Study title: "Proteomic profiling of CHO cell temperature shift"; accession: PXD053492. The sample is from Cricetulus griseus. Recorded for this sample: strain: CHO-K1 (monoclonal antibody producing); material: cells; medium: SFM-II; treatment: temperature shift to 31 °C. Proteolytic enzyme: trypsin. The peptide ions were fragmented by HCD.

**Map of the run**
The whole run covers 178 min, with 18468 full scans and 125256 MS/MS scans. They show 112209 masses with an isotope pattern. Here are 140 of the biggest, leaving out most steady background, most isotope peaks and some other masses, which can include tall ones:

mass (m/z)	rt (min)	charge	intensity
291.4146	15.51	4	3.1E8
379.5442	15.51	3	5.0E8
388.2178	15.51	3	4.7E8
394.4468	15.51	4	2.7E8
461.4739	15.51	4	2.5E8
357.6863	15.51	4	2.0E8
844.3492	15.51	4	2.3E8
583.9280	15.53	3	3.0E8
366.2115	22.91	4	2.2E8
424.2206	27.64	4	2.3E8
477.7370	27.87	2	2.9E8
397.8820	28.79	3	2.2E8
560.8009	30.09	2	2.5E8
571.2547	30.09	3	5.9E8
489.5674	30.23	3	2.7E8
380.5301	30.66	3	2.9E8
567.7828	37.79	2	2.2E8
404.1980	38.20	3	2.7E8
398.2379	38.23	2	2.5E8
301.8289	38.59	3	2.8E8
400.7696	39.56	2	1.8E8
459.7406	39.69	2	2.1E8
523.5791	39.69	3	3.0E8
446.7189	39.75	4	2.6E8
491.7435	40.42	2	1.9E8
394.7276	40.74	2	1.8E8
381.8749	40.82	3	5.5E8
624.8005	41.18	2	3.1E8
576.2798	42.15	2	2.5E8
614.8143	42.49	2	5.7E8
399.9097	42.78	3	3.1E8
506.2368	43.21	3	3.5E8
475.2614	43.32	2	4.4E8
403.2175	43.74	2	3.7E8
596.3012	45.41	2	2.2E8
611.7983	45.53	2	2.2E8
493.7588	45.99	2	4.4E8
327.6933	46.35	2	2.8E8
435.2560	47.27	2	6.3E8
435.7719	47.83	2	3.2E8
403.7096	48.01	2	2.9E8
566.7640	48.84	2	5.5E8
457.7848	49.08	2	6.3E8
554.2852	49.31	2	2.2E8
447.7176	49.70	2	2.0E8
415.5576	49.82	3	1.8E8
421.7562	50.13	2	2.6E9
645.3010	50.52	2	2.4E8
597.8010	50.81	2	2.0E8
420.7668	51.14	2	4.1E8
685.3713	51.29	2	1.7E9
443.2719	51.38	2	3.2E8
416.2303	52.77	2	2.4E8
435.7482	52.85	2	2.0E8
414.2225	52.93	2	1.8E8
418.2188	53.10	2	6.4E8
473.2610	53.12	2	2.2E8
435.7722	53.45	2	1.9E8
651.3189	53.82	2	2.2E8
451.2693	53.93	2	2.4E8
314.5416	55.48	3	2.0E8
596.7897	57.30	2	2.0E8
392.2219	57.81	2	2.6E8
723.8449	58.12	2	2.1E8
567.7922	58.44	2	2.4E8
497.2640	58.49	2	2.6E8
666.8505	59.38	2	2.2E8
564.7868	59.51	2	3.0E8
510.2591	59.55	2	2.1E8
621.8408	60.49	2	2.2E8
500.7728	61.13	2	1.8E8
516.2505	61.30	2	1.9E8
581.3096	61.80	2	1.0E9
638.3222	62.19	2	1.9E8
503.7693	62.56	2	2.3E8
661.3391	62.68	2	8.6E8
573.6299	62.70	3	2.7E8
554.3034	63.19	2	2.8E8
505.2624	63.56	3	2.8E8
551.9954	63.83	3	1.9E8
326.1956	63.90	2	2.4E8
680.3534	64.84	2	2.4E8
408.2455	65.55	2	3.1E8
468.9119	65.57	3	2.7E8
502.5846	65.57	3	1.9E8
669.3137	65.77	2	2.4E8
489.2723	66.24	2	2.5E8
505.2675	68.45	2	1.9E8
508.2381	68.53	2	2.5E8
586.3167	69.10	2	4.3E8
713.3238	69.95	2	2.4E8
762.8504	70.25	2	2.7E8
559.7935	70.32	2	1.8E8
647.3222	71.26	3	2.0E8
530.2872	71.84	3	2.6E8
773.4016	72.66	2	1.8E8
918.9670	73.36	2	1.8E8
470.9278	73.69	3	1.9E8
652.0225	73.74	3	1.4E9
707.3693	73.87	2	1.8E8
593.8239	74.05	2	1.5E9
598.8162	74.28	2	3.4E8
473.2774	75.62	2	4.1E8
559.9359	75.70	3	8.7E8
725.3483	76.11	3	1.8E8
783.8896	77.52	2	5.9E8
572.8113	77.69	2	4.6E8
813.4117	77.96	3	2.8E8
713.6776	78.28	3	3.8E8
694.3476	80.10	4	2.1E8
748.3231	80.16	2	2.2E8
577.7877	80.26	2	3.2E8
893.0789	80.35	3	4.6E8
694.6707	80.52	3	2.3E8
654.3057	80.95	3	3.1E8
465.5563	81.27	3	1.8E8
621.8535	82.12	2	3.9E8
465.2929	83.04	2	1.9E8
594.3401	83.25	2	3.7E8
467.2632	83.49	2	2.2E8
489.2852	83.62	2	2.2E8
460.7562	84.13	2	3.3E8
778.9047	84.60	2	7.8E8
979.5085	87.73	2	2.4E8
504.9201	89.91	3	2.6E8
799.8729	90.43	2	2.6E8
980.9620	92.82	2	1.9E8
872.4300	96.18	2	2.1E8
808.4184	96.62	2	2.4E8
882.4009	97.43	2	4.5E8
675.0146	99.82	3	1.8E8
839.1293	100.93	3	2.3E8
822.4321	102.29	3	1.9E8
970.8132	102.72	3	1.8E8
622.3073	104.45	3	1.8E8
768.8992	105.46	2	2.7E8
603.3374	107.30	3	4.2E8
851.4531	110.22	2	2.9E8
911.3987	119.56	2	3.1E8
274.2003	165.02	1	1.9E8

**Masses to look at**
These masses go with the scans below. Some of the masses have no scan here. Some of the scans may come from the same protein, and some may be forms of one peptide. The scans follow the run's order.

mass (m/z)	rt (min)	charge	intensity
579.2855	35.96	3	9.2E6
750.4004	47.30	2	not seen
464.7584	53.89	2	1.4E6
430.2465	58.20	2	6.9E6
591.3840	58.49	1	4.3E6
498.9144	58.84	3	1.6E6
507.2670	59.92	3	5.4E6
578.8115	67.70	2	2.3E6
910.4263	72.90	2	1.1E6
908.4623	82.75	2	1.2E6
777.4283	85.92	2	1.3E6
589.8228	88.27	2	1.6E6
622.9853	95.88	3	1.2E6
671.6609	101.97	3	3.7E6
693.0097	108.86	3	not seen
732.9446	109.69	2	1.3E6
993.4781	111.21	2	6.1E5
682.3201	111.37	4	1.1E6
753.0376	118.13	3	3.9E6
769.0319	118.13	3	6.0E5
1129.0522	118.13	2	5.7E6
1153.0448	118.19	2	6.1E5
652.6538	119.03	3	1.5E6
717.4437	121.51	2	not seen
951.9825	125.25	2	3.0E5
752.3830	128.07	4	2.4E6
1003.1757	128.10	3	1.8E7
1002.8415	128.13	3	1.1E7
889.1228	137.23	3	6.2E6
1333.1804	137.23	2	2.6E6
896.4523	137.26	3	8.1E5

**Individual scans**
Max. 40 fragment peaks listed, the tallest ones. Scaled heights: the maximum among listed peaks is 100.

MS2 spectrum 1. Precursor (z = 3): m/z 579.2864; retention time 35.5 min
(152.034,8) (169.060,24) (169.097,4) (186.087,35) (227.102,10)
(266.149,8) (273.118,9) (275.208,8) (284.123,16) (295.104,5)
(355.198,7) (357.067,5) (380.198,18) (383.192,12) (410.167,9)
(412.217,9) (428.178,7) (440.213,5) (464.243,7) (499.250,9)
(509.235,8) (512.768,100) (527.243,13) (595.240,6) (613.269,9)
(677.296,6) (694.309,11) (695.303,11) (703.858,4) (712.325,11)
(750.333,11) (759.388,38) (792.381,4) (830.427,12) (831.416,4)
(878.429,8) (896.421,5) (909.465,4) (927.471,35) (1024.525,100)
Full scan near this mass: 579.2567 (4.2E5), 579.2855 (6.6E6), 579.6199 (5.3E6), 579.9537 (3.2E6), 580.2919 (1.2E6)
Matches:
1) GQSGPEGVPPAPEEEKK (confidence 0.99)
From: Hypoxia up-regulated protein 1 (HYOU1, Q60432)
Marked peaks: 512.768 is y9(2+) | 1024.525 is y9 | 759.388 is y6 | 186.087 is b2 | 927.471 is y8 | 169.060 is b2-NH3 | 380.198 is y6(2+) | 284.123 is GPE internal | 383.192 is PEGV internal | 830.427 is y7 | 695.303 is b8-NH3 | 694.309 is b8-H2O | 712.325 is b8 | 227.102 is PE internal | 273.118 is b3 | 410.167 is b5-NH3 | 275.208 is y2 | 266.149 is PPA internal | 464.243 is y8(2+) | 595.240 is b7-H2O | 703.858 is y13(2+) | 169.097 is PA internal | 831.416 is y16-NH3(2+) | 909.465 is y8-H2O

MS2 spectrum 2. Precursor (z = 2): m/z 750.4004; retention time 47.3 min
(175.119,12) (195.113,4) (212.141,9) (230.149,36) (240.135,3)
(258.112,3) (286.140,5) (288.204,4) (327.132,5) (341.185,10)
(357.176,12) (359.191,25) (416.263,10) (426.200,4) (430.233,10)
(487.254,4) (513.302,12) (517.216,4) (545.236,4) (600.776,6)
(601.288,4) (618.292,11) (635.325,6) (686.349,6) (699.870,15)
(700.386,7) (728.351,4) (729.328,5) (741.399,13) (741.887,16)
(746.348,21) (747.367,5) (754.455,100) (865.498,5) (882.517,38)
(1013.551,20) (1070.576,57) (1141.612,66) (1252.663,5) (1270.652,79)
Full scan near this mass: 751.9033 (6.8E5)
Matches:
1) TKEAGMQPQLQIR (confidence 0.99)
From: Hypoxia up-regulated protein 1 (HYOU1, Q60432)
Marked peaks: 754.455 is y6 | 1270.652 is y11 | 1141.612 is y10 | 1070.576 is y9 | 882.517 is y7 | 230.149 is b2 | 359.191 is b3 | 746.348 is b7 | 1013.551 is y8 | 741.887 is prec-NH3(2+) | 699.870 is y12(2+) | 741.399 is prec-H2O(2+) | 175.119 is y1 | 618.292 is b6 | 341.185 is b3-H2O | 416.263 is y3 | 430.233 is b4 | 212.141 is b2-H2O | 865.498 is y7-NH3 | 1252.663 is y11-H2O | 729.328 is b7-NH3 | 487.254 is b5 | 288.204 is y2

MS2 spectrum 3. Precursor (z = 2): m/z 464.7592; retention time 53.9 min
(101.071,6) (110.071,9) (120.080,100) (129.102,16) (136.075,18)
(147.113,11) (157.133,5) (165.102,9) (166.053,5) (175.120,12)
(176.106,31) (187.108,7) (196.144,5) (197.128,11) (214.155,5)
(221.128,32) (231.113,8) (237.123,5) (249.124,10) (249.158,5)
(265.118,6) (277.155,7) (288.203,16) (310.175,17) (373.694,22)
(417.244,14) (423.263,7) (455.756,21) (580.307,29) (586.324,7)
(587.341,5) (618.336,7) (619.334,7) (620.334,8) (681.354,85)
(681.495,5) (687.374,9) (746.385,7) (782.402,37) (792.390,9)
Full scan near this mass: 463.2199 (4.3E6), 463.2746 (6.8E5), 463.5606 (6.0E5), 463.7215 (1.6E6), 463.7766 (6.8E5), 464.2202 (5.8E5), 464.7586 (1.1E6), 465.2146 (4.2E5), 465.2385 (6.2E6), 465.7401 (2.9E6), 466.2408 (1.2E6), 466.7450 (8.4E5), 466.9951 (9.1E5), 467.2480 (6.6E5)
Matches:
1) QLTYIYK (confidence 0.98)
From: Peroxisomal carnitine O-octanoyltransferase (H671_1g3423, A0A061IKE6)
Marked peaks: 782.402 is b6 | 455.756 is prec-H2O(2+) | 136.075 is imm(Y) | 310.175 is y2 | 129.102 is y1-H2O | 147.113 is y1 | 687.374 is y5 | 423.263 is y3 | 619.334 is b5 | 586.324 is y4 | 101.071 is a1 | 214.155 is a2

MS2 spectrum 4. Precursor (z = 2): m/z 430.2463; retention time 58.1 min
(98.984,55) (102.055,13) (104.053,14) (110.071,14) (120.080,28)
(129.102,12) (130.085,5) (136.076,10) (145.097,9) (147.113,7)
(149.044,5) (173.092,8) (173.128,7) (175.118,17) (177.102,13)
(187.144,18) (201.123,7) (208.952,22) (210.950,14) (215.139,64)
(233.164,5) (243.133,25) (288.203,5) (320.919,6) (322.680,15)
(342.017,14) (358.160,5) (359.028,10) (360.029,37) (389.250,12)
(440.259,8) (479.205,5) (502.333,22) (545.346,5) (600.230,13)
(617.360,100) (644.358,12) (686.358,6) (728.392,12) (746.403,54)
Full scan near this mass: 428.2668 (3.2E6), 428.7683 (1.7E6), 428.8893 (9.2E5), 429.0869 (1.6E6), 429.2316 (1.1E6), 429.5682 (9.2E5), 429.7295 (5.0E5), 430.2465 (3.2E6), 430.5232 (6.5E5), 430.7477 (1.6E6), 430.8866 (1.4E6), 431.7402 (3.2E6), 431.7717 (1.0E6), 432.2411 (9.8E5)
Matches:
1) LEDLTLR (confidence 0.99)
From: Hypoxia up-regulated protein 1 (HYOU1, Q60432)
Marked peaks: 617.360 is y5 | 215.139 is a2 | 746.403 is y6 | 243.133 is b2 | 502.333 is y4 | 175.118 is y1 | 102.055 is imm(E) | 728.392 is y6-H2O | 389.250 is y3 | 358.160 is b3 | 288.203 is y2

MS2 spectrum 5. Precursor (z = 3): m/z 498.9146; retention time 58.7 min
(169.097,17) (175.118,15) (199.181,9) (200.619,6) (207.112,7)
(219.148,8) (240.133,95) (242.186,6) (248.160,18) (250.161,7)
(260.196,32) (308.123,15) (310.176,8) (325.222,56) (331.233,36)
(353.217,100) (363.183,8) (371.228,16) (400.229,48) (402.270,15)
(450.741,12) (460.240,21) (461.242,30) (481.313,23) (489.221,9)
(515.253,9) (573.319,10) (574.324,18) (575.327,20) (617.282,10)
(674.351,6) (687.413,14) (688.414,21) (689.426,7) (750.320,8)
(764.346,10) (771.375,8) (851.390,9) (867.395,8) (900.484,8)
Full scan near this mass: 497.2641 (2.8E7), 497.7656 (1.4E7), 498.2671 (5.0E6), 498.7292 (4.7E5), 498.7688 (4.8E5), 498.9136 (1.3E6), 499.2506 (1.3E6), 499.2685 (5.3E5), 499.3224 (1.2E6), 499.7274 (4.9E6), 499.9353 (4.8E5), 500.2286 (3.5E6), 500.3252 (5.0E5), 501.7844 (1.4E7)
Matches:
1) FPEHELNIDPQR (confidence 0.90)
From: Hypoxia up-regulated protein 1 (HYOU1, Q60432)
Marked peaks: 400.229 is y3 | 175.118 is y1 | 515.253 is y4 | 363.183 is y6-NH3(2+) | 867.395 is b7 | 200.619 is y3(2+)

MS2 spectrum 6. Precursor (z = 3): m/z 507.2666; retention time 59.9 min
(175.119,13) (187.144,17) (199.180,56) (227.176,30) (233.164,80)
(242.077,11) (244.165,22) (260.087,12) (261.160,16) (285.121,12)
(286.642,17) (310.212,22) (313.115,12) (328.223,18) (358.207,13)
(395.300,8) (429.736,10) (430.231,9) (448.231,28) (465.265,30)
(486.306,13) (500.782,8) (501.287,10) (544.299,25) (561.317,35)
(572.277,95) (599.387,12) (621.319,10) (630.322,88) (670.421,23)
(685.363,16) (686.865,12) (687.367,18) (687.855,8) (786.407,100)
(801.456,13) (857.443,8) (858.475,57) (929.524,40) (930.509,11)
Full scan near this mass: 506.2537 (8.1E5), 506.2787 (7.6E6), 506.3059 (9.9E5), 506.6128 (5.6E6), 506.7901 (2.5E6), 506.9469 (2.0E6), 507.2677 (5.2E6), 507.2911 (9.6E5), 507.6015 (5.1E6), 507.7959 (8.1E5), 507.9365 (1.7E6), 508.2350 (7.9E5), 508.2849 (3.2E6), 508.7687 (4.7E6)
Matches:
1) FLGDSAAGMAIKNPK (confidence 0.99)
From: Hypoxia up-regulated protein 1 (HYOU1, Q60432)
Marked peaks: 630.322 is y13(2+) | 233.164 is a2 | 858.475 is y8 | 929.524 is y9 | 465.265 is y9(2+) | 544.299 is y11(2+) | 670.421 is y6 | 244.165 is y2 | 687.367 is y14(2+) iso1 | 261.160 is b2 | 358.207 is y3 | 486.306 is y4 | 801.456 is y7 | 599.387 is y5 | 260.087 is GDS internal | 686.865 is y14(2+) | 242.077 is GDS-H2O internal | 621.319 is y13-H2O(2+) | 501.287 is y10(2+) iso1 | 500.782 is y10(2+)

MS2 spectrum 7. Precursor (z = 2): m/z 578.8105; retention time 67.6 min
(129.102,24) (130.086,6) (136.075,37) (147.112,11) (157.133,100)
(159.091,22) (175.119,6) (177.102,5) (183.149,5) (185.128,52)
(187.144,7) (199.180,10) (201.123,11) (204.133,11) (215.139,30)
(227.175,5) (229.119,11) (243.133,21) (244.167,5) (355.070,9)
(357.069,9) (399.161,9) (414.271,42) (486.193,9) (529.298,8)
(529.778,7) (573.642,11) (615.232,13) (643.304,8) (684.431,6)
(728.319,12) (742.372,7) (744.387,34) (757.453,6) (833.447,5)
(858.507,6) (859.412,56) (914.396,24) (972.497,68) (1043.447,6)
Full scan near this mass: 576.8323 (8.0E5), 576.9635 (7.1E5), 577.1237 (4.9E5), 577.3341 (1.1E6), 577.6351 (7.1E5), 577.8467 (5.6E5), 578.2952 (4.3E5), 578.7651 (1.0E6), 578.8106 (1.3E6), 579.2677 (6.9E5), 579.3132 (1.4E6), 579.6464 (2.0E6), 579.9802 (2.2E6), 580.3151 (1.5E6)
Matches:
1) AILDSQDPLGK (confidence 0.99)
From: tRNA pseudouridine synthase (H671_2g6112, A0A061IHN9)
Marked peaks: 157.133 is a2 | 972.497 is y9 | 859.412 is y8 | 185.128 is b2 | 414.271 is y4 | 744.387 is y7 | 129.102 is y1-H2O | 204.133 is y2 | 147.112 is y1 | 229.119 is LD internal | 201.123 is LD-CO internal | 199.180 is IL-CO internal | 529.298 is y5 | 130.086 is y1-NH3 | 227.175 is IL internal
Probable co-eluting peptide: LRDEEVHTGLGELLR, 3+, precursor 579.65. Ions: 175.119 is y1 | 643.304 is b5 | 742.372 is b6 | 757.453 is y7 | 858.507 is y8

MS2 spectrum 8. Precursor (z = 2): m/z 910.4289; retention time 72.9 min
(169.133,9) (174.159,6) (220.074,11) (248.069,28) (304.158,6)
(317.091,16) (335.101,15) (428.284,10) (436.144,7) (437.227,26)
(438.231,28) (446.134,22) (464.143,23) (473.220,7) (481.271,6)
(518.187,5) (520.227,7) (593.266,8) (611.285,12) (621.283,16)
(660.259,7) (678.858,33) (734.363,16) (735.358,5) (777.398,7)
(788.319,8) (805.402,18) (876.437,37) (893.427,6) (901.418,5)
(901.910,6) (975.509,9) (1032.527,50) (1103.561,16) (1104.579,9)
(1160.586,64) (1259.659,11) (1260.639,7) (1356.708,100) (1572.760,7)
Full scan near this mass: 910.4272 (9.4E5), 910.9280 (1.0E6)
Matches:
1) C[+57.0215]SSEPVGAGVAALTSEER (confidence 0.99)
From: Peroxisomal carnitine O-octanoyltransferase (H671_1g3423, A0A061IKE6)
Marked peaks: 1356.708 is y14 | 1160.586 is y12 | 1032.527 is y10 | 876.437 is y8 | 678.858 is y14(2+) | 248.069 is b2 | 464.143 is b4 | 446.134 is b4-H2O | 805.402 is y7 | 734.363 is y6 | 621.283 is y5 | 317.091 is b3-H2O | 1103.561 is y11 | 335.101 is b3 | 220.074 is a2 | 1259.659 is y13 | 975.509 is y9 | 788.319 is b8 | 660.259 is b6 | 436.144 is a4 | 520.227 is y4 | 1572.760 is y16 | 304.158 is y2 | 901.910 is prec-NH3(2+) | 481.271 is PVGAGV internal | 901.418 is prec-H2O(2+)

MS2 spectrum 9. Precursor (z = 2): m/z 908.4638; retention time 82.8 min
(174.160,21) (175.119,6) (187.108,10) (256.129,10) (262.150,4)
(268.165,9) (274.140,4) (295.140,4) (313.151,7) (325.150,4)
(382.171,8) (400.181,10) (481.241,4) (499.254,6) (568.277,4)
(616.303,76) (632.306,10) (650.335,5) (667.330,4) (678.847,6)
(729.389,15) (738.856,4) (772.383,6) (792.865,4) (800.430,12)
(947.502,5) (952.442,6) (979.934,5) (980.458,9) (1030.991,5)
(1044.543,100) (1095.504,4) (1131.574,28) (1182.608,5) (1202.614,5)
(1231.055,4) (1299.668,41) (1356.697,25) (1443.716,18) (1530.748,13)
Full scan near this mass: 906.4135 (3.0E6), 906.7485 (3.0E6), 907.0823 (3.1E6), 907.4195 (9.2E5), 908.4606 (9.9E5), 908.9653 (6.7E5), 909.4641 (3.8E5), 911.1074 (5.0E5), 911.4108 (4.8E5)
Matches:
1) VSVSSGPASPFALPQESR (confidence 0.99)
From: tRNA pseudouridine synthase (H671_2g6112, A0A061IHN9)
Marked peaks: 1044.543 is y9 | 616.303 is y5 | 1299.668 is y12 | 1131.574 is y10 | 1356.697 is y13 | 1443.716 is y14 | 729.389 is y6 | 1530.748 is y15 | 800.430 is y7 | 256.129 is PAS internal | 187.108 is b2 | 268.165 is b3-H2O | 313.151 is SGPA internal | 499.254 is b6-H2O | 175.119 is y1 | 772.383 is b9 | 678.847 is y13(2+) | 1202.614 is y11 | 947.502 is y8 | 650.335 is y12(2+) | 1182.608 is b13-H2O | 274.140 is SVS internal | 667.330 is b8-H2O | 262.150 is y2

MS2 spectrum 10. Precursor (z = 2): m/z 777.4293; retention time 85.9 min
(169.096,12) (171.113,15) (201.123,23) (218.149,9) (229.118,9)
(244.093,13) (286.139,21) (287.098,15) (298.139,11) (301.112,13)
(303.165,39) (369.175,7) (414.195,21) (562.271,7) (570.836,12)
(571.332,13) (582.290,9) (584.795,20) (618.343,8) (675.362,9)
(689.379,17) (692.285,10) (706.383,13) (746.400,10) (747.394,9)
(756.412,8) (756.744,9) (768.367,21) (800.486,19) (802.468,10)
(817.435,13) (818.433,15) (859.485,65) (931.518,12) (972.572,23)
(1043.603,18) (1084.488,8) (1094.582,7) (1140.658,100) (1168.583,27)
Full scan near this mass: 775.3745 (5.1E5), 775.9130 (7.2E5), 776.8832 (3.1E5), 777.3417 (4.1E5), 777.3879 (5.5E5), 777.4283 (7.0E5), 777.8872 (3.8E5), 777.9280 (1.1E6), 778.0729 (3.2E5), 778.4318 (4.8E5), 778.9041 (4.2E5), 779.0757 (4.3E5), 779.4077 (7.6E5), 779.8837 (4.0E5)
Matches:
1) LGDQPAIGLAQTLEK (confidence 0.99)
From: 5-taurinomethyluridine-[tRNA] synthase subunit MTO1, mitochondrial (Mto1, A0A9J7JFE2)
Marked peaks: 1140.658 is y11 | 859.485 is y8 | 972.572 is y9 | 286.139 is b3 | 414.195 is b4 | 1043.603 is y10 | 689.379 is y6 | 171.113 is b2 | 244.093 is DQ internal | 301.112 is GDQ internal | 570.836 is y11(2+) | 169.096 is PA internal | 802.468 is y7 | 582.290 is b6 | 618.343 is y5

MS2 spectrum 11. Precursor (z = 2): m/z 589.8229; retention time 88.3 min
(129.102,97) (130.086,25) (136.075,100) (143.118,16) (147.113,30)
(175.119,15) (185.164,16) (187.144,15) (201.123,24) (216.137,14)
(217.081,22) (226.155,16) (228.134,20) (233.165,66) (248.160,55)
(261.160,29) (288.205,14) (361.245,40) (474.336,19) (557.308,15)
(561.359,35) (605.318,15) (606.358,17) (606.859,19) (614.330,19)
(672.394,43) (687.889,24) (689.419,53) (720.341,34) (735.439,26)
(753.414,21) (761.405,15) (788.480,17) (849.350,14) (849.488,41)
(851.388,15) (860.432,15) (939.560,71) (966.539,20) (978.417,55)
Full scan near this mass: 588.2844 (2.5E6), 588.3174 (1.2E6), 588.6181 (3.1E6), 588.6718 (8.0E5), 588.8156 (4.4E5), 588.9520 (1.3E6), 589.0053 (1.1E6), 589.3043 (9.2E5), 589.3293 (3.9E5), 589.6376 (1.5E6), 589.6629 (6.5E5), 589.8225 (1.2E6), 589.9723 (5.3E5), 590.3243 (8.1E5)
Matches:
1) ESINFNILTK (confidence 0.99)
From: 5-taurinomethyluridine-[tRNA] synthase subunit MTO1, mitochondrial (Mto1, A0A9J7JFE2)
Marked peaks: 129.102 is y1-H2O | 248.160 is y2 | 849.488 is y7 | 361.245 is y3 | 147.113 is y1 | 735.439 is y6 | 130.086 is y1-NH3 | 217.081 is b2

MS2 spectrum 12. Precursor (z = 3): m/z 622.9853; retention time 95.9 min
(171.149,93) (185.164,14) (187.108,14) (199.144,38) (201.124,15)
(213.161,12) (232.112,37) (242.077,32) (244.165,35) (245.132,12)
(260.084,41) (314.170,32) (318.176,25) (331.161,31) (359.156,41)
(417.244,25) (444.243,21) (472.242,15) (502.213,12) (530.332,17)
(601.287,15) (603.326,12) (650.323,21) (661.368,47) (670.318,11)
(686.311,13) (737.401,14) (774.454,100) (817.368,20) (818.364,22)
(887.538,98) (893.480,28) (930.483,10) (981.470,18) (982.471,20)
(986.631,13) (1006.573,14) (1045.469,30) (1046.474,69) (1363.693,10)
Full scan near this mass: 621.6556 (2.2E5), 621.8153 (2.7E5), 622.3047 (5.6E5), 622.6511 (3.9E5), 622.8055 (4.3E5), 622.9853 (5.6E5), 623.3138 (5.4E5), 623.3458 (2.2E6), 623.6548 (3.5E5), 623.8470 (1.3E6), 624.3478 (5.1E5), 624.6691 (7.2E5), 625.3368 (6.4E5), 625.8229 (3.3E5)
Matches:
1) C[+57.0215]VDDTAVVLGVLAGHDPK at M+1 (confidence 0.60)
From: Glutamyl-tRNA(Gln) amidotransferase subunit A, mitochondrial (Qrsl1, G3GXJ1), if the peptide is right
Marked peaks: 232.112 is a2 | 244.165 is y2 | 893.480 is y9 | 737.401 is y7 | 1006.573 is y10

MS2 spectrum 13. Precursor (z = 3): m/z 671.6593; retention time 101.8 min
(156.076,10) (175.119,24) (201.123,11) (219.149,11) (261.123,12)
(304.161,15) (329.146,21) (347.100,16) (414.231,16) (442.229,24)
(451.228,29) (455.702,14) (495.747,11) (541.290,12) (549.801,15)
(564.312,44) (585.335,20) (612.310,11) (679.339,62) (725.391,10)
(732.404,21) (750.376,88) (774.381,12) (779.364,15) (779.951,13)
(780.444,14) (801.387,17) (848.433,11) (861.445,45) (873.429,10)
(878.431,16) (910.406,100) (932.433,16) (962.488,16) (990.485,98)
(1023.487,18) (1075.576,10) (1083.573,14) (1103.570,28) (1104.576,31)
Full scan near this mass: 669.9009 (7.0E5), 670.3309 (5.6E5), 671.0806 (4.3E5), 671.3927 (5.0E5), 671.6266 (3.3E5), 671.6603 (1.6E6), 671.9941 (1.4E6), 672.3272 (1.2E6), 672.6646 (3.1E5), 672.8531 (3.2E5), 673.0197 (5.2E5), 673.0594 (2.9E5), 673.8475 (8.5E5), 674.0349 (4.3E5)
Matches:
1) VTRVEFEELC[+57.0215]ADLFER (confidence 0.99)
From: a variant or close relative of Hypoxia up-regulated protein 1 (HYOU1, Q60432)
Marked peaks: 910.406 is y7 | 990.485 is b8 | 750.376 is y6 | 679.339 is y5 | 861.445 is b7 | 564.312 is y4 | 1104.576 is b9 iso1 | 451.228 is y3 | 1103.570 is b9 | 175.119 is y1 | 732.404 is b6 | 585.335 is b5 | 1023.487 is y8 | 962.488 is a8 | 347.100 is C[+57.0215]AD internal | 304.161 is y2 | 455.702 is y7(2+) | 201.123 is b2 | 495.747 is b8(2+) | 1075.576 is a9

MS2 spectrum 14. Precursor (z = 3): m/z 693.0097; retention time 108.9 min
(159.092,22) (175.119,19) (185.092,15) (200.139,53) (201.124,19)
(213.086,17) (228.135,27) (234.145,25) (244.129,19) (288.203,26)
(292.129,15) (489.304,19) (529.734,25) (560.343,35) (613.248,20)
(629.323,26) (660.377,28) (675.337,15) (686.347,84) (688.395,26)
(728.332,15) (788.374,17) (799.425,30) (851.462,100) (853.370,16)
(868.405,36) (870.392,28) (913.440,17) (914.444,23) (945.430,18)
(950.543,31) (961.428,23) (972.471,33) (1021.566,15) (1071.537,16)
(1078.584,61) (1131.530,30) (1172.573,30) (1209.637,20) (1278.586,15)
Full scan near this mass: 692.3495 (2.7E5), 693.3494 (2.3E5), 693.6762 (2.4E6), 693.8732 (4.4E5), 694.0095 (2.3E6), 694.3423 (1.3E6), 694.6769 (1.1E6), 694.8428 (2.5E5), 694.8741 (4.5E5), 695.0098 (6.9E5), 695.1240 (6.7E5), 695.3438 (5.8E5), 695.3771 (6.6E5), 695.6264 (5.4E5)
Matches:
1) NFHINYGDLGFLGPEDLR (confidence 0.90)
From: Hypoxia up-regulated protein 1 (HYOU1, Q60432)
Marked peaks: 686.347 is y6 | 1131.530 is b10 | 799.425 is y7 | 629.323 is y5 | 288.203 is y2 | 961.428 is b8 | 175.119 is y1 | 1278.586 is b11

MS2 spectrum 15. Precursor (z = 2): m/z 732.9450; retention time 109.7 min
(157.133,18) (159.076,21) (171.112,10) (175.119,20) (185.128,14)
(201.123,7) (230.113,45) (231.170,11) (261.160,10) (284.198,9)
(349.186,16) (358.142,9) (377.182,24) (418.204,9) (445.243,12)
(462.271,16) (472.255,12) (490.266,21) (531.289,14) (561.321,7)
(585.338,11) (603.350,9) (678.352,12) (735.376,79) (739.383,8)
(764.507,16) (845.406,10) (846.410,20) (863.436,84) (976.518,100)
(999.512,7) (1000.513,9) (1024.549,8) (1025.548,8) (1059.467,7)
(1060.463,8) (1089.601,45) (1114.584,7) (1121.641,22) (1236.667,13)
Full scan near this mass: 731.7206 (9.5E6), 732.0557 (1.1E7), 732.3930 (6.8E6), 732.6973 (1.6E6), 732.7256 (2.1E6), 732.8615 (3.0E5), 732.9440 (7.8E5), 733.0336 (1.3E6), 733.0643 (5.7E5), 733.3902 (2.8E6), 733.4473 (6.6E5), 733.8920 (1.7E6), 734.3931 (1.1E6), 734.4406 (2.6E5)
Matches:
1) VAIVKPGVPMEIVL (confidence 0.75)
From: Hypoxia up-regulated protein 1 (HYOU1, Q60432), if the peptide is right
Marked peaks: 1121.641 is b11 | 764.507 is b8 | 231.170 is y2 | 171.112 is b2 | 284.198 is b3 | 561.321 is b11(2+)

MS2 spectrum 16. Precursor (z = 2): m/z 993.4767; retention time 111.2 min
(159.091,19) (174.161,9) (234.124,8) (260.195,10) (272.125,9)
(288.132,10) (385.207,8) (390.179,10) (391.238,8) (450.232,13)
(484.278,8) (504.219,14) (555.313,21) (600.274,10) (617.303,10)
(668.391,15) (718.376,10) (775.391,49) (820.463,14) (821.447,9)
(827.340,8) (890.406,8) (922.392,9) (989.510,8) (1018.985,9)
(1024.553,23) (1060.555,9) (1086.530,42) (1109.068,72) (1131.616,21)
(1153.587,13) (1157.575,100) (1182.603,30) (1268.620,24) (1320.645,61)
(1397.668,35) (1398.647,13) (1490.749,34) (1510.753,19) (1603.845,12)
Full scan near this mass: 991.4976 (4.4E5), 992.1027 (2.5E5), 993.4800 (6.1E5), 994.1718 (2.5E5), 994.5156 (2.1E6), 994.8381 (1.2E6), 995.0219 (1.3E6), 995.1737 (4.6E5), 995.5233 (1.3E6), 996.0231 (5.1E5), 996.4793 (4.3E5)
Matches:
1) TSTWLEDEGFGATTVMLK (confidence 0.90)
From: Hypoxia up-regulated protein 1 (HYOU1, Q60432)
Marked peaks: 1397.668 is y13 | 1268.620 is y12 | 1024.553 is y10 | 159.091 is imm(W) | 1510.753 is y14 | 820.463 is y8 | 1153.587 is y11 | 260.195 is y2 | 272.125 is b3-H2O | 391.238 is y3

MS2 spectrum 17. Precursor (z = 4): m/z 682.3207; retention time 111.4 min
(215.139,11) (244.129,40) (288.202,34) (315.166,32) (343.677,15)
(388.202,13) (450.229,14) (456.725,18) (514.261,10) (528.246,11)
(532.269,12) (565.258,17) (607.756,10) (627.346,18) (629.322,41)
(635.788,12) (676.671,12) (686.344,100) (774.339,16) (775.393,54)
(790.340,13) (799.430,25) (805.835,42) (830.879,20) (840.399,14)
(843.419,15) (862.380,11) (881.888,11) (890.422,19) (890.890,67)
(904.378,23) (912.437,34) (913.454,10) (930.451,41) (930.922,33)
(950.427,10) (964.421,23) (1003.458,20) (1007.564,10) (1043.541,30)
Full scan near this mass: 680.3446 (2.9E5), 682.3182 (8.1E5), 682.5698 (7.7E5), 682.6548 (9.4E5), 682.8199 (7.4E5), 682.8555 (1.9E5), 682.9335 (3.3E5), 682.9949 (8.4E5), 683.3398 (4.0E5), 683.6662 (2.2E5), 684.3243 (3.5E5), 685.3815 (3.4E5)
Compared with scan 14, the neutral mass is about 649.25 Da heavier. Shared peaks include scan 14's y2, y5, y6 and y7.
Matches:
1) YSHDFNFHINYGDLGFLGPEDLR (confidence 0.90)
From: Hypoxia up-regulated protein 1 (HYOU1, Q60432)
Marked peaks: 686.344 is y6 | 890.890 is b15(2+) | 805.835 is b13(2+) | 629.322 is y5 | 288.202 is y2 | 315.166 is y5(2+) | 799.430 is y7 | 964.421 is b16(2+) | 343.677 is y6(2+) | 532.269 is y4 | 881.888 is b15-H2O(2+) | 862.380 is b14(2+) | 514.261 is y4-H2O
Probable co-eluting peptide: RLEDLSESIVNDFAYM[+15.9949]K, 3+, precursor 682.66. Ions: 528.246 is y4 | 627.346 is b5 | 790.340 is y6 | 843.419 is b7 | 930.451 is b8 | 1003.458 is y8 | 1043.541 is b9

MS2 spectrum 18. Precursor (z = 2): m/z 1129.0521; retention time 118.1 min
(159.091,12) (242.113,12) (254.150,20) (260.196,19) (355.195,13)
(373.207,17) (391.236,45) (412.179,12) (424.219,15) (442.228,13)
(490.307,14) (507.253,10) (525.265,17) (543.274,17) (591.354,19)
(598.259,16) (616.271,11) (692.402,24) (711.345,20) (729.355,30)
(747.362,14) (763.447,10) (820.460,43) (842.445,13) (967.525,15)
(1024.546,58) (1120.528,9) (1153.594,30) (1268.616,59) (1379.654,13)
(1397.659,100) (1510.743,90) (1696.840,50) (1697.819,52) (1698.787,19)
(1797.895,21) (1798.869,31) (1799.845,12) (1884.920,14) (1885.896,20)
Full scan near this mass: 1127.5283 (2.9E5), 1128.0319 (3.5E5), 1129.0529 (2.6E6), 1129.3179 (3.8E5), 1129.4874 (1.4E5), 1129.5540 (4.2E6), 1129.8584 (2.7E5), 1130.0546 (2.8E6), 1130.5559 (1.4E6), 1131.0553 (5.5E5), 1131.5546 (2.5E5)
Compared with scan 16, the neutral mass is about 271.15 Da heavier. Shared peaks include scan 16's y2, y3, y8, y10, y11, y12, y13 and y14.
Matches:
1) LSATSTWLEDEGFGATTVMLK (confidence 0.99)
From: Hypoxia up-regulated protein 1 (HYOU1, Q60432)
Marked peaks: 1397.659 is y13 | 1510.743 is y14 | 1268.616 is y12 | 1024.546 is y10 | 1696.840 is y15 | 391.236 is y3 | 820.460 is y8 | 729.355 is b7-H2O | 1153.594 is y11 | 692.402 is y6 | 1797.895 is y16 | 254.150 is b3-H2O | 591.354 is y5 | 260.196 is y2 | 373.207 is b4 | 543.274 is b6-H2O | 967.525 is y9 | 1884.920 is y17 | 747.362 is b7 | 490.307 is y4 | 355.195 is b4-H2O | 842.445 is b8-H2O | 1379.654 is y13-H2O | 442.228 is b5-H2O | 159.091 is imm(W) | 763.447 is y7 | 1120.528 is prec-NH3(2+)

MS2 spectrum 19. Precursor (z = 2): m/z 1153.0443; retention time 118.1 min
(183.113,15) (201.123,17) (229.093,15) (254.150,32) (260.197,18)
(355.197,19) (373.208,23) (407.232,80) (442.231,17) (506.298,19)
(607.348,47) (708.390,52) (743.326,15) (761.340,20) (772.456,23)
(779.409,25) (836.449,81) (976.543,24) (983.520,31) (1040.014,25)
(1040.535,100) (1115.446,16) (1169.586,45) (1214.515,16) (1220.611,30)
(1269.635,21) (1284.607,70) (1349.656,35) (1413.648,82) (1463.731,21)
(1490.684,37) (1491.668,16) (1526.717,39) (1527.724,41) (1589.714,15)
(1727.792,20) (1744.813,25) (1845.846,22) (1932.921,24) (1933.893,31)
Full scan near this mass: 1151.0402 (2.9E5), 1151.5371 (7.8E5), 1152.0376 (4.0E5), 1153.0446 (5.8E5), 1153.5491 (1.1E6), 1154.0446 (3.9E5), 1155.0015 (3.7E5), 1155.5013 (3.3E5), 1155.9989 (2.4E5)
Relative to scan 18, this peptide measures about 47.98 Da heavier. Recurring here: that scan's b4 and y2. Shifted by that mass: that scan's y15 to 1744.813, y16 to 1845.846, y17 to 1932.921.
Matches:
1) LSATSTW[+31.9898]LEDEGFGATTVM[+15.9949]LK (confidence 0.90)
From: Hypoxia up-regulated protein 1 (HYOU1, Q60432)
Marked peaks: 1040.535 is y10 | 1413.648 is y13 | 836.449 is y8 | 407.232 is y3 | 1284.607 is y12 | 708.390 is y6 | 607.348 is y5 | 1169.586 is y11 | 1527.724 is y14 iso1 | 1526.717 is y14 | 1349.656 is y13-CH4SO | 254.150 is b3-H2O | 983.520 is y9 | 1220.611 is y12-CH4SO | 1744.813 is y15 | 1932.921 is y17 | 976.543 is y10-CH4SO | 373.208 is b4 | 772.456 is y8-CH4SO | 1845.846 is y16 | 1727.792 is y15-NH3 | 761.340 is b7-H2O | 506.298 is y4 | 355.197 is b4-H2O | 260.197 is y2 | 442.231 is b5-H2O | 201.123 is b2 | 183.113 is b2-H2O

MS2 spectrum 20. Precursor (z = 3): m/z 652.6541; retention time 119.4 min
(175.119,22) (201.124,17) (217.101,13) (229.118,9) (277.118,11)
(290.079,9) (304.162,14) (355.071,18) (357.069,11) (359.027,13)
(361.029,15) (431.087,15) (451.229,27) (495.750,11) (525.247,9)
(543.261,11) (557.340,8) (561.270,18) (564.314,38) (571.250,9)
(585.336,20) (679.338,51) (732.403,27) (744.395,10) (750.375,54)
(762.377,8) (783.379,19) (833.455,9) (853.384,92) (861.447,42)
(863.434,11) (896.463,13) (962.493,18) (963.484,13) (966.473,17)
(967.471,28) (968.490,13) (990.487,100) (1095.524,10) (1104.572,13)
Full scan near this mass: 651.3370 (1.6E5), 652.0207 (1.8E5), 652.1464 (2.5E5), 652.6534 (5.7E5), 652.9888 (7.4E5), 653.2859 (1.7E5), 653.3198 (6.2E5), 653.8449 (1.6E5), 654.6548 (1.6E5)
Relative to scan 13, the neutral mass is about 57.02 Da lighter. Shared peaks include that scan's b8, b8(2+), y1, y2, y3, y4, y5 and y6. Shifted by that mass: that scan's y7 to 853.384, y8 to 966.473.
Matches:
1) VTRVEFEELCADLFER (confidence 0.99)
From: a variant or close relative of Hypoxia up-regulated protein 1 (HYOU1, Q60432)
Marked peaks: 990.487 is b8 | 853.384 is y7 | 750.375 is y6 | 679.338 is y5 | 861.447 is b7 | 564.314 is y4 | 732.403 is b6 | 451.229 is y3 | 175.119 is y1 | 585.336 is b5 | 962.493 is a8 | 966.473 is y8 | 201.124 is b2 | 304.162 is y2 | 217.101 is LC internal | 277.118 is EF internal | 495.750 is b8(2+) | 1095.524 is y9 | 833.455 is a7 | 229.118 is VE internal | 290.079 is CAD internal | 557.340 is a5

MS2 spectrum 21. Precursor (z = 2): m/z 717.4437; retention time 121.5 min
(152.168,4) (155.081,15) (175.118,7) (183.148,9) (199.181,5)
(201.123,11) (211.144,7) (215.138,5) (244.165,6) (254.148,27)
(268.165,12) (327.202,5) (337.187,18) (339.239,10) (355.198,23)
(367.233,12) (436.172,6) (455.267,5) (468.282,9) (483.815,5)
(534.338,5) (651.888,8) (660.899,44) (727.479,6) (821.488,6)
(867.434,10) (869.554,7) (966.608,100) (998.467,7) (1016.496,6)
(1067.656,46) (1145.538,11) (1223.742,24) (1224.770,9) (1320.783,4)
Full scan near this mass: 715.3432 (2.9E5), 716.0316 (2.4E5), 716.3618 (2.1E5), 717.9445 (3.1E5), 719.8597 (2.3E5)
Matches:
1) IPGVTPAAIVNLLR (confidence 0.99)
From: 5-taurinomethyluridine-[tRNA] synthase subunit MTO1, mitochondrial (Mto1, A0A9J7JFE2)
Marked peaks: 966.608 is y9 | 1067.656 is y10 | 660.899 is y13(2+) | 254.148 is PGV internal | 1223.742 is y12 | 355.198 is PGVT internal | 155.081 is PG internal | 268.165 is b3 | 367.233 is b4 | 201.123 is VT internal | 339.239 is a4 | 183.148 is a2 | 468.282 is b5 | 651.888 is y13-H2O(2+) | 869.554 is y8 | 175.118 is y1 | 211.144 is b2 | 727.479 is y6 | 534.338 is y10(2+) | 327.202 is IVN internal | 1320.783 is y13

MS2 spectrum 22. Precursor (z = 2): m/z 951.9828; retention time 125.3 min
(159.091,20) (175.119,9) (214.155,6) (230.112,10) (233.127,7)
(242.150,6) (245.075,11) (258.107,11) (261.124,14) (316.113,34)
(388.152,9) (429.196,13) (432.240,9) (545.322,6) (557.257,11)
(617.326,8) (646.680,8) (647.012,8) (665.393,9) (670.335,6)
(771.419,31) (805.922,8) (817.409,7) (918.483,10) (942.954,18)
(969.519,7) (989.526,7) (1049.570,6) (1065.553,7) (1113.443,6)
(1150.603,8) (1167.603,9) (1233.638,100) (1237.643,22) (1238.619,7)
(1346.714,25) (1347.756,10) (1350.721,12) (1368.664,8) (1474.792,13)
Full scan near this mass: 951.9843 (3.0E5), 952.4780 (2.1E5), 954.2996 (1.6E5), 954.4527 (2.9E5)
Matches:
1) DEALQLPQDLDYLTIR (confidence 0.90)
From: 5-taurinomethyluridine-[tRNA] synthase subunit MTO1, mitochondrial (Mto1, A0A9J7JFE2)
Marked peaks: 1233.638 is y10 | 316.113 is b3 | 1346.714 is y11 | 429.196 is b4 | 1474.792 is y12 | 245.075 is b2 | 557.257 is b5 | 175.119 is y1 | 665.393 is y5 | 617.326 is y10(2+) | 214.155 is LQ-CO internal | 242.150 is LQ internal | 670.335 is b6

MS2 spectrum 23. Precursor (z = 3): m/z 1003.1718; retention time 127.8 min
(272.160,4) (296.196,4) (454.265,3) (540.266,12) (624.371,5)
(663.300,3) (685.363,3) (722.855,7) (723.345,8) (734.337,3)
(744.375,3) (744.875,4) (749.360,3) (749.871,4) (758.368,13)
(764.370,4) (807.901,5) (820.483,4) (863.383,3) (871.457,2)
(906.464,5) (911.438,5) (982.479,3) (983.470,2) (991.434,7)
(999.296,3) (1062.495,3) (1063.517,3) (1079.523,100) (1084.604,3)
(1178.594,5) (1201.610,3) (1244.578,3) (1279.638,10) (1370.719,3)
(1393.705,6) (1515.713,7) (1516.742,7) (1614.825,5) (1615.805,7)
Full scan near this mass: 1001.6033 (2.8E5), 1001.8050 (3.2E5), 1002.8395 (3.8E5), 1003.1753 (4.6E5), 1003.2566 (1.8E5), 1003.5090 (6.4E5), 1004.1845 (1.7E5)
Matches:
1) SLAEDFAEQPIKDAVITVPAFFNQAER at M+1 (confidence 0.85)
From: Hypoxia up-regulated protein 1 (HYOU1, Q60432)
Marked peaks: 1079.523 is y9 | 758.368 is b14(2+) | 540.266 is y9(2+) | 1279.638 is y11 | 1515.713 is b14 | 722.855 is b13(2+) | 991.434 is b9 | 807.901 is b15(2+) | 906.464 is b17-NH3(2+) | 1178.594 is y10 | 1614.825 is b15 | 624.371 is PIKDAV internal | 911.438 is y7 | 764.370 is y6 | 272.160 is b3 | 734.337 is b7 | 749.360 is b14-H2O(2+) | 982.479 is y8 | 863.383 is b8 | 1062.495 is y9-NH3 | 663.300 is b6 | 454.265 is PIKD internal

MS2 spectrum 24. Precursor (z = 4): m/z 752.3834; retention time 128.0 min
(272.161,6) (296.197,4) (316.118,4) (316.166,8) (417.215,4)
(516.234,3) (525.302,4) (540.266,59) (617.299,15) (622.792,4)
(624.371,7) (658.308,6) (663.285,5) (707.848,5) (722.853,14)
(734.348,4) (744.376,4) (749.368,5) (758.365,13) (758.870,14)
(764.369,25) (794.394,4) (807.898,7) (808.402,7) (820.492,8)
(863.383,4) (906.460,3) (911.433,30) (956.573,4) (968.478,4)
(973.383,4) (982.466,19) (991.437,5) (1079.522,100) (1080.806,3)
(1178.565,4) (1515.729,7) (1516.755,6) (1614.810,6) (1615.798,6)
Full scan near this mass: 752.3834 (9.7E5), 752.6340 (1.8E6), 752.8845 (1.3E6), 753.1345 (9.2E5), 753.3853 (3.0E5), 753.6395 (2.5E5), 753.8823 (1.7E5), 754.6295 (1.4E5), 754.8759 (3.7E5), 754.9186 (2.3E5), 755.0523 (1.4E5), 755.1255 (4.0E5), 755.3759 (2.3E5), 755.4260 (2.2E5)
Matches:
1) SLAEDFAEQPIKDAVITVPAFFNQAER (confidence 0.99)
From: Hypoxia up-regulated protein 1 (HYOU1, Q60432)
Marked peaks: 1079.522 is y9 | 540.266 is y9(2+) | 911.433 is y7 | 764.369 is y6 | 982.466 is y8 | 617.299 is y5 | 722.853 is b13(2+) | 758.870 is b14(2+) iso1 | 758.365 is b14(2+) | 316.166 is PAF internal | 808.402 is b15(2+) iso1 | 624.371 is PIKDAV internal | 1515.729 is b14 | 807.898 is b15(2+) | 272.161 is b3 | 1614.810 is b15 | 991.437 is b9 | 749.368 is b14-H2O(2+) | 863.383 is b8 | 525.302 is PIKDA internal | 734.348 is b7 | 906.460 is b17-NH3(2+) | 516.234 is b5

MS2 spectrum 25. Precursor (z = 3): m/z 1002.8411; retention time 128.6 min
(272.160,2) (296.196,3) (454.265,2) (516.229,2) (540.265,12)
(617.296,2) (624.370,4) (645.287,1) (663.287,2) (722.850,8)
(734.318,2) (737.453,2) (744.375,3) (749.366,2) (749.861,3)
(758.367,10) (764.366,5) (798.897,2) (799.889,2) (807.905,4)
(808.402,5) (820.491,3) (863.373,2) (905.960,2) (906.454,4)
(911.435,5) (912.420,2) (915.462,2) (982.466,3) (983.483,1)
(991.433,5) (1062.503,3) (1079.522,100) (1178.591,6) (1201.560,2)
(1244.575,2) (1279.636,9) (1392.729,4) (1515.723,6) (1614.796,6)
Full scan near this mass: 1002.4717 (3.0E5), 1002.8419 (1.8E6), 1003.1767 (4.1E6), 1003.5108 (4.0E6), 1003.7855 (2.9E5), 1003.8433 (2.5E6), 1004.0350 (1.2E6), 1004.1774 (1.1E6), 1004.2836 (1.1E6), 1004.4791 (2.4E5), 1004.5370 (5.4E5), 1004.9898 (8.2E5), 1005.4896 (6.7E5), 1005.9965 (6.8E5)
The same neutral mass as scan 24, in a different charge state. Shared peaks include that scan's b15, b15(2+), y5, y6, y7, y8, y9 and y9(2+).
Matches:
1) SLAEDFAEQPIKDAVITVPAFFNQAER (confidence 0.99)
From: Hypoxia up-regulated protein 1 (HYOU1, Q60432)
Marked peaks: 1079.522 is y9 | 540.265 is y9(2+) | 758.367 is b14(2+) | 1279.636 is y11 | 722.850 is b13(2+) | 1515.723 is b14 | 1178.591 is y10 | 1614.796 is b15 | 764.366 is y6 | 991.433 is b9 | 808.402 is b15(2+) iso1 | 911.435 is y7 | 1392.729 is y12 | 624.370 is PIKDAV internal | 807.905 is b15(2+) | 906.454 is b17-NH3(2+) | 982.466 is y8 | 749.861 is b14-NH3(2+) | 1062.503 is y9-NH3 | 617.296 is y5 | 863.373 is b8 | 905.960 is b17-H2O(2+) | 749.366 is b14-H2O(2+) | 1201.560 is b11 | 516.229 is b5 | 272.160 is b3 | 454.265 is PIKD internal | 798.897 is b15-H2O(2+) | 645.287 is b6-H2O

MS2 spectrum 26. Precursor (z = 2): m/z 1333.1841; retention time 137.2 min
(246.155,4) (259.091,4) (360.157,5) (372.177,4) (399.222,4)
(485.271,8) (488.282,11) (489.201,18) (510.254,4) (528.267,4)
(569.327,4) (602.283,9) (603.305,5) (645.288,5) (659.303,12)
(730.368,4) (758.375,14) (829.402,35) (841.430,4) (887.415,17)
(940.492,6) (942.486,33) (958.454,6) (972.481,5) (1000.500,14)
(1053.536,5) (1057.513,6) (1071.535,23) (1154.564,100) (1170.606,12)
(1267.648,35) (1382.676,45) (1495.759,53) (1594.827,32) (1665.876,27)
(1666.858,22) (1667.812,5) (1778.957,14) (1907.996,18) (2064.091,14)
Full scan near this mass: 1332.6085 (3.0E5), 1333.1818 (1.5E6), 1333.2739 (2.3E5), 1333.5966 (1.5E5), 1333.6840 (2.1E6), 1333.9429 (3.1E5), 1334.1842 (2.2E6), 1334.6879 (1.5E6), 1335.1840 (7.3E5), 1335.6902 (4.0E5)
Matches:
1) MVEEIGVELAVLDLPDLPEDELAR (confidence 0.99)
From: Hypoxia up-regulated protein 1 (HYOU1, Q60432)
Marked peaks: 1154.564 is y10 | 1495.759 is y13 | 1382.676 is y12 | 829.402 is y7 | 1267.648 is y11 | 942.486 is y8 | 1594.827 is y14 | 1665.876 is y15 | 1071.535 is b10 | 1907.996 is y17 | 489.201 is b4 | 887.415 is b8 | 2064.091 is y19 | 1000.500 is b9 | 758.375 is b7 | 1778.957 is y16 | 659.303 is b6 | 1170.606 is b11 | 488.282 is y4 | 602.283 is b5 | 1057.513 is y9 | 603.305 is y5 | 360.157 is b3 | 372.177 is EEI internal | 399.222 is EIGV internal | 259.091 is EE internal | 246.155 is y2

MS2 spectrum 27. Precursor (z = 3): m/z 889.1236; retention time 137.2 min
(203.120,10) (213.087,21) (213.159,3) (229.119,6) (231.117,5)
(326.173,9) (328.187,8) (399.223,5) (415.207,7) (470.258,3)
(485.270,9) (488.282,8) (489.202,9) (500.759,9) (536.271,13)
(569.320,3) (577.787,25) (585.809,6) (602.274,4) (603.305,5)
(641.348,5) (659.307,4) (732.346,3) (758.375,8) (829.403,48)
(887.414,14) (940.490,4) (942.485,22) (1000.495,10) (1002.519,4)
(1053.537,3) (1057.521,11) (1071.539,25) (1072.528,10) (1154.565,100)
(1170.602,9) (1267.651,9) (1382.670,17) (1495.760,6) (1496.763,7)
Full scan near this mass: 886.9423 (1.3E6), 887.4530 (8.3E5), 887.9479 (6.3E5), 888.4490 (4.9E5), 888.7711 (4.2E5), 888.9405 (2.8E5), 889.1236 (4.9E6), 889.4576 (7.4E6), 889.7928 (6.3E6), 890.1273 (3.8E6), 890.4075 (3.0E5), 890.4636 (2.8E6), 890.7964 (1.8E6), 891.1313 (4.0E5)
Same neutral mass as scan 26, in a different charge state and at about the same time. Recurring here: scan 26's y5, y7, y8, y9, y10, y11, y12 and y13.
Matches:
1) MVEEIGVELAVLDLPDLPEDELAR (confidence 0.99)
From: Hypoxia up-regulated protein 1 (HYOU1, Q60432)
Marked peaks: 1154.565 is y10 | 829.403 is y7 | 577.787 is y10(2+) | 1071.539 is b10 | 942.485 is y8 | 213.087 is PD internal | 1382.670 is y12 | 887.414 is b8 | 1057.521 is y9 | 203.120 is a2 | 1000.495 is b9 | 326.173 is DLP internal | 489.202 is b4 | 1170.602 is b11 | 1267.651 is y11 | 488.282 is y4 | 328.187 is VLD internal | 758.375 is b7 | 415.207 is y7(2+) | 1496.763 is y13 iso1 | 1495.760 is y13 | 229.119 is VE internal | 399.223 is EIGV internal | 603.305 is y5 | 231.117 is b2 | 659.307 is b6 | 602.274 is b5 | 732.346 is y6 | 213.159 is VL internal | 1053.537 is b10-H2O

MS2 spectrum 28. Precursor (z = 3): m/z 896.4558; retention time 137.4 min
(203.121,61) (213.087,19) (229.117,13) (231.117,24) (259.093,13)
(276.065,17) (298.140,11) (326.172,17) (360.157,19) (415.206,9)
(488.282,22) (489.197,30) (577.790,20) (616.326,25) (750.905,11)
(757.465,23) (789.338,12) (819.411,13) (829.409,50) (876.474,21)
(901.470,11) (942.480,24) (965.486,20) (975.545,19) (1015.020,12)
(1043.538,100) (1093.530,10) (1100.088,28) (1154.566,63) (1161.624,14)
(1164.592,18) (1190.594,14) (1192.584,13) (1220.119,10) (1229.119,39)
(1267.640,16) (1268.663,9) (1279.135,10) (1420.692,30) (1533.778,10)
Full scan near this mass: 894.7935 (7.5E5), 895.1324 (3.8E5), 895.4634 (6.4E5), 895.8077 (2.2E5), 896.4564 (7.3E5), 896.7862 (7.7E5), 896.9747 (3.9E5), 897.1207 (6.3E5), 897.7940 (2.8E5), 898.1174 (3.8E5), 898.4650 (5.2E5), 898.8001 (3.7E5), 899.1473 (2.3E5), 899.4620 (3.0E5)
Matches: unassigned

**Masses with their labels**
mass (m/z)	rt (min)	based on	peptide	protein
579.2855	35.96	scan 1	GQSGPEGVPPAPEEEKK	HYOU1
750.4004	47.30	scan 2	TKEAGMQPQLQIR	HYOU1
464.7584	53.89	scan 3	QLTYIYK	Peroxisomal carnitine O-octanoyltransferase (A0A061IKE6)
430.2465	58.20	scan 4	LEDLTLR	HYOU1
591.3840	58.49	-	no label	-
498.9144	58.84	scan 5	FPEHELNIDPQR	HYOU1
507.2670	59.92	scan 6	FLGDSAAGMAIKNPK	HYOU1
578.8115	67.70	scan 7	AILDSQDPLGK	tRNA pseudouridine synthase (A0A061IHN9)
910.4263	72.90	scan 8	C[+57.0215]SSEPVGAGVAALTSEER	Peroxisomal carnitine O-octanoyltransferase (A0A061IKE6)
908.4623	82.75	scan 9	VSVSSGPASPFALPQESR	tRNA pseudouridine synthase (A0A061IHN9)
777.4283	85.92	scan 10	LGDQPAIGLAQTLEK	Mto1
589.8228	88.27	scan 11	ESINFNILTK	Mto1
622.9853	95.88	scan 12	C[+57.0215]VDDTAVVLGVLAGHDPK at M+1 (uncertain)	Qrsl1, if the peptide is right
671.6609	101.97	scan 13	VTRVEFEELC[+57.0215]ADLFER	a variant or close relative of HYOU1
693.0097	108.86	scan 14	NFHINYGDLGFLGPEDLR	HYOU1
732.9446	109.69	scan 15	VAIVKPGVPMEIVL (uncertain)	HYOU1, if the peptide is right
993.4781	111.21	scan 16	TSTWLEDEGFGATTVMLK	HYOU1
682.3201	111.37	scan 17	YSHDFNFHINYGDLGFLGPEDLR	HYOU1
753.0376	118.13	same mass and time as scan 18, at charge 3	LSATSTWLEDEGFGATTVMLK	HYOU1
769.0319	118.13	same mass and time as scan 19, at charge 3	LSATSTW[+31.9898]LEDEGFGATTVM[+15.9949]LK	HYOU1
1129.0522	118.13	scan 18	LSATSTWLEDEGFGATTVMLK	HYOU1
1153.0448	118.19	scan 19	LSATSTW[+31.9898]LEDEGFGATTVM[+15.9949]LK	HYOU1
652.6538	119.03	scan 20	VTRVEFEELCADLFER	a variant or close relative of HYOU1
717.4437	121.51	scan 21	IPGVTPAAIVNLLR	Mto1
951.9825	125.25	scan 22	DEALQLPQDLDYLTIR	Mto1
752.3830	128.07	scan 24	SLAEDFAEQPIKDAVITVPAFFNQAER	HYOU1
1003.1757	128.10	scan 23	SLAEDFAEQPIKDAVITVPAFFNQAER at M+1	HYOU1
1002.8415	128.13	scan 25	SLAEDFAEQPIKDAVITVPAFFNQAER	HYOU1
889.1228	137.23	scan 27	MVEEIGVELAVLDLPDLPEDELAR	HYOU1
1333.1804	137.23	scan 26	MVEEIGVELAVLDLPDLPEDELAR	HYOU1
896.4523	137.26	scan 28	no label	-

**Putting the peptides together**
- Scans 1, 2, 4, 5, 6, 13, 14, 16, 17, 18, 19, 20, 23, 24, 25, 26 and 27: 12 peptides of Hypoxia up-regulated protein 1 (HYOU1, Q60432) or of its close relatives. Scan 15 may belong here too.
- Scans 3 and 8: 2 peptides of Peroxisomal carnitine O-octanoyltransferase (H671_1g3423, A0A061IKE6). These scans cover residues 412-418 and 420-437 of its 804 residues.
- Scans 7 and 9: 2 peptides of tRNA pseudouridine synthase (H671_2g6112, A0A061IHN9). These scans cover residues 225-242 and 283-293 of its 348 residues.
- Scans 10, 11, 21 and 22: 4 peptides of 5-taurinomethyluridine-[tRNA] synthase subunit MTO1, mitochondrial (Mto1, A0A9J7JFE2). These scans cover residues 234-248, 267-276, 626-641 and 667-680 of its 698 residues.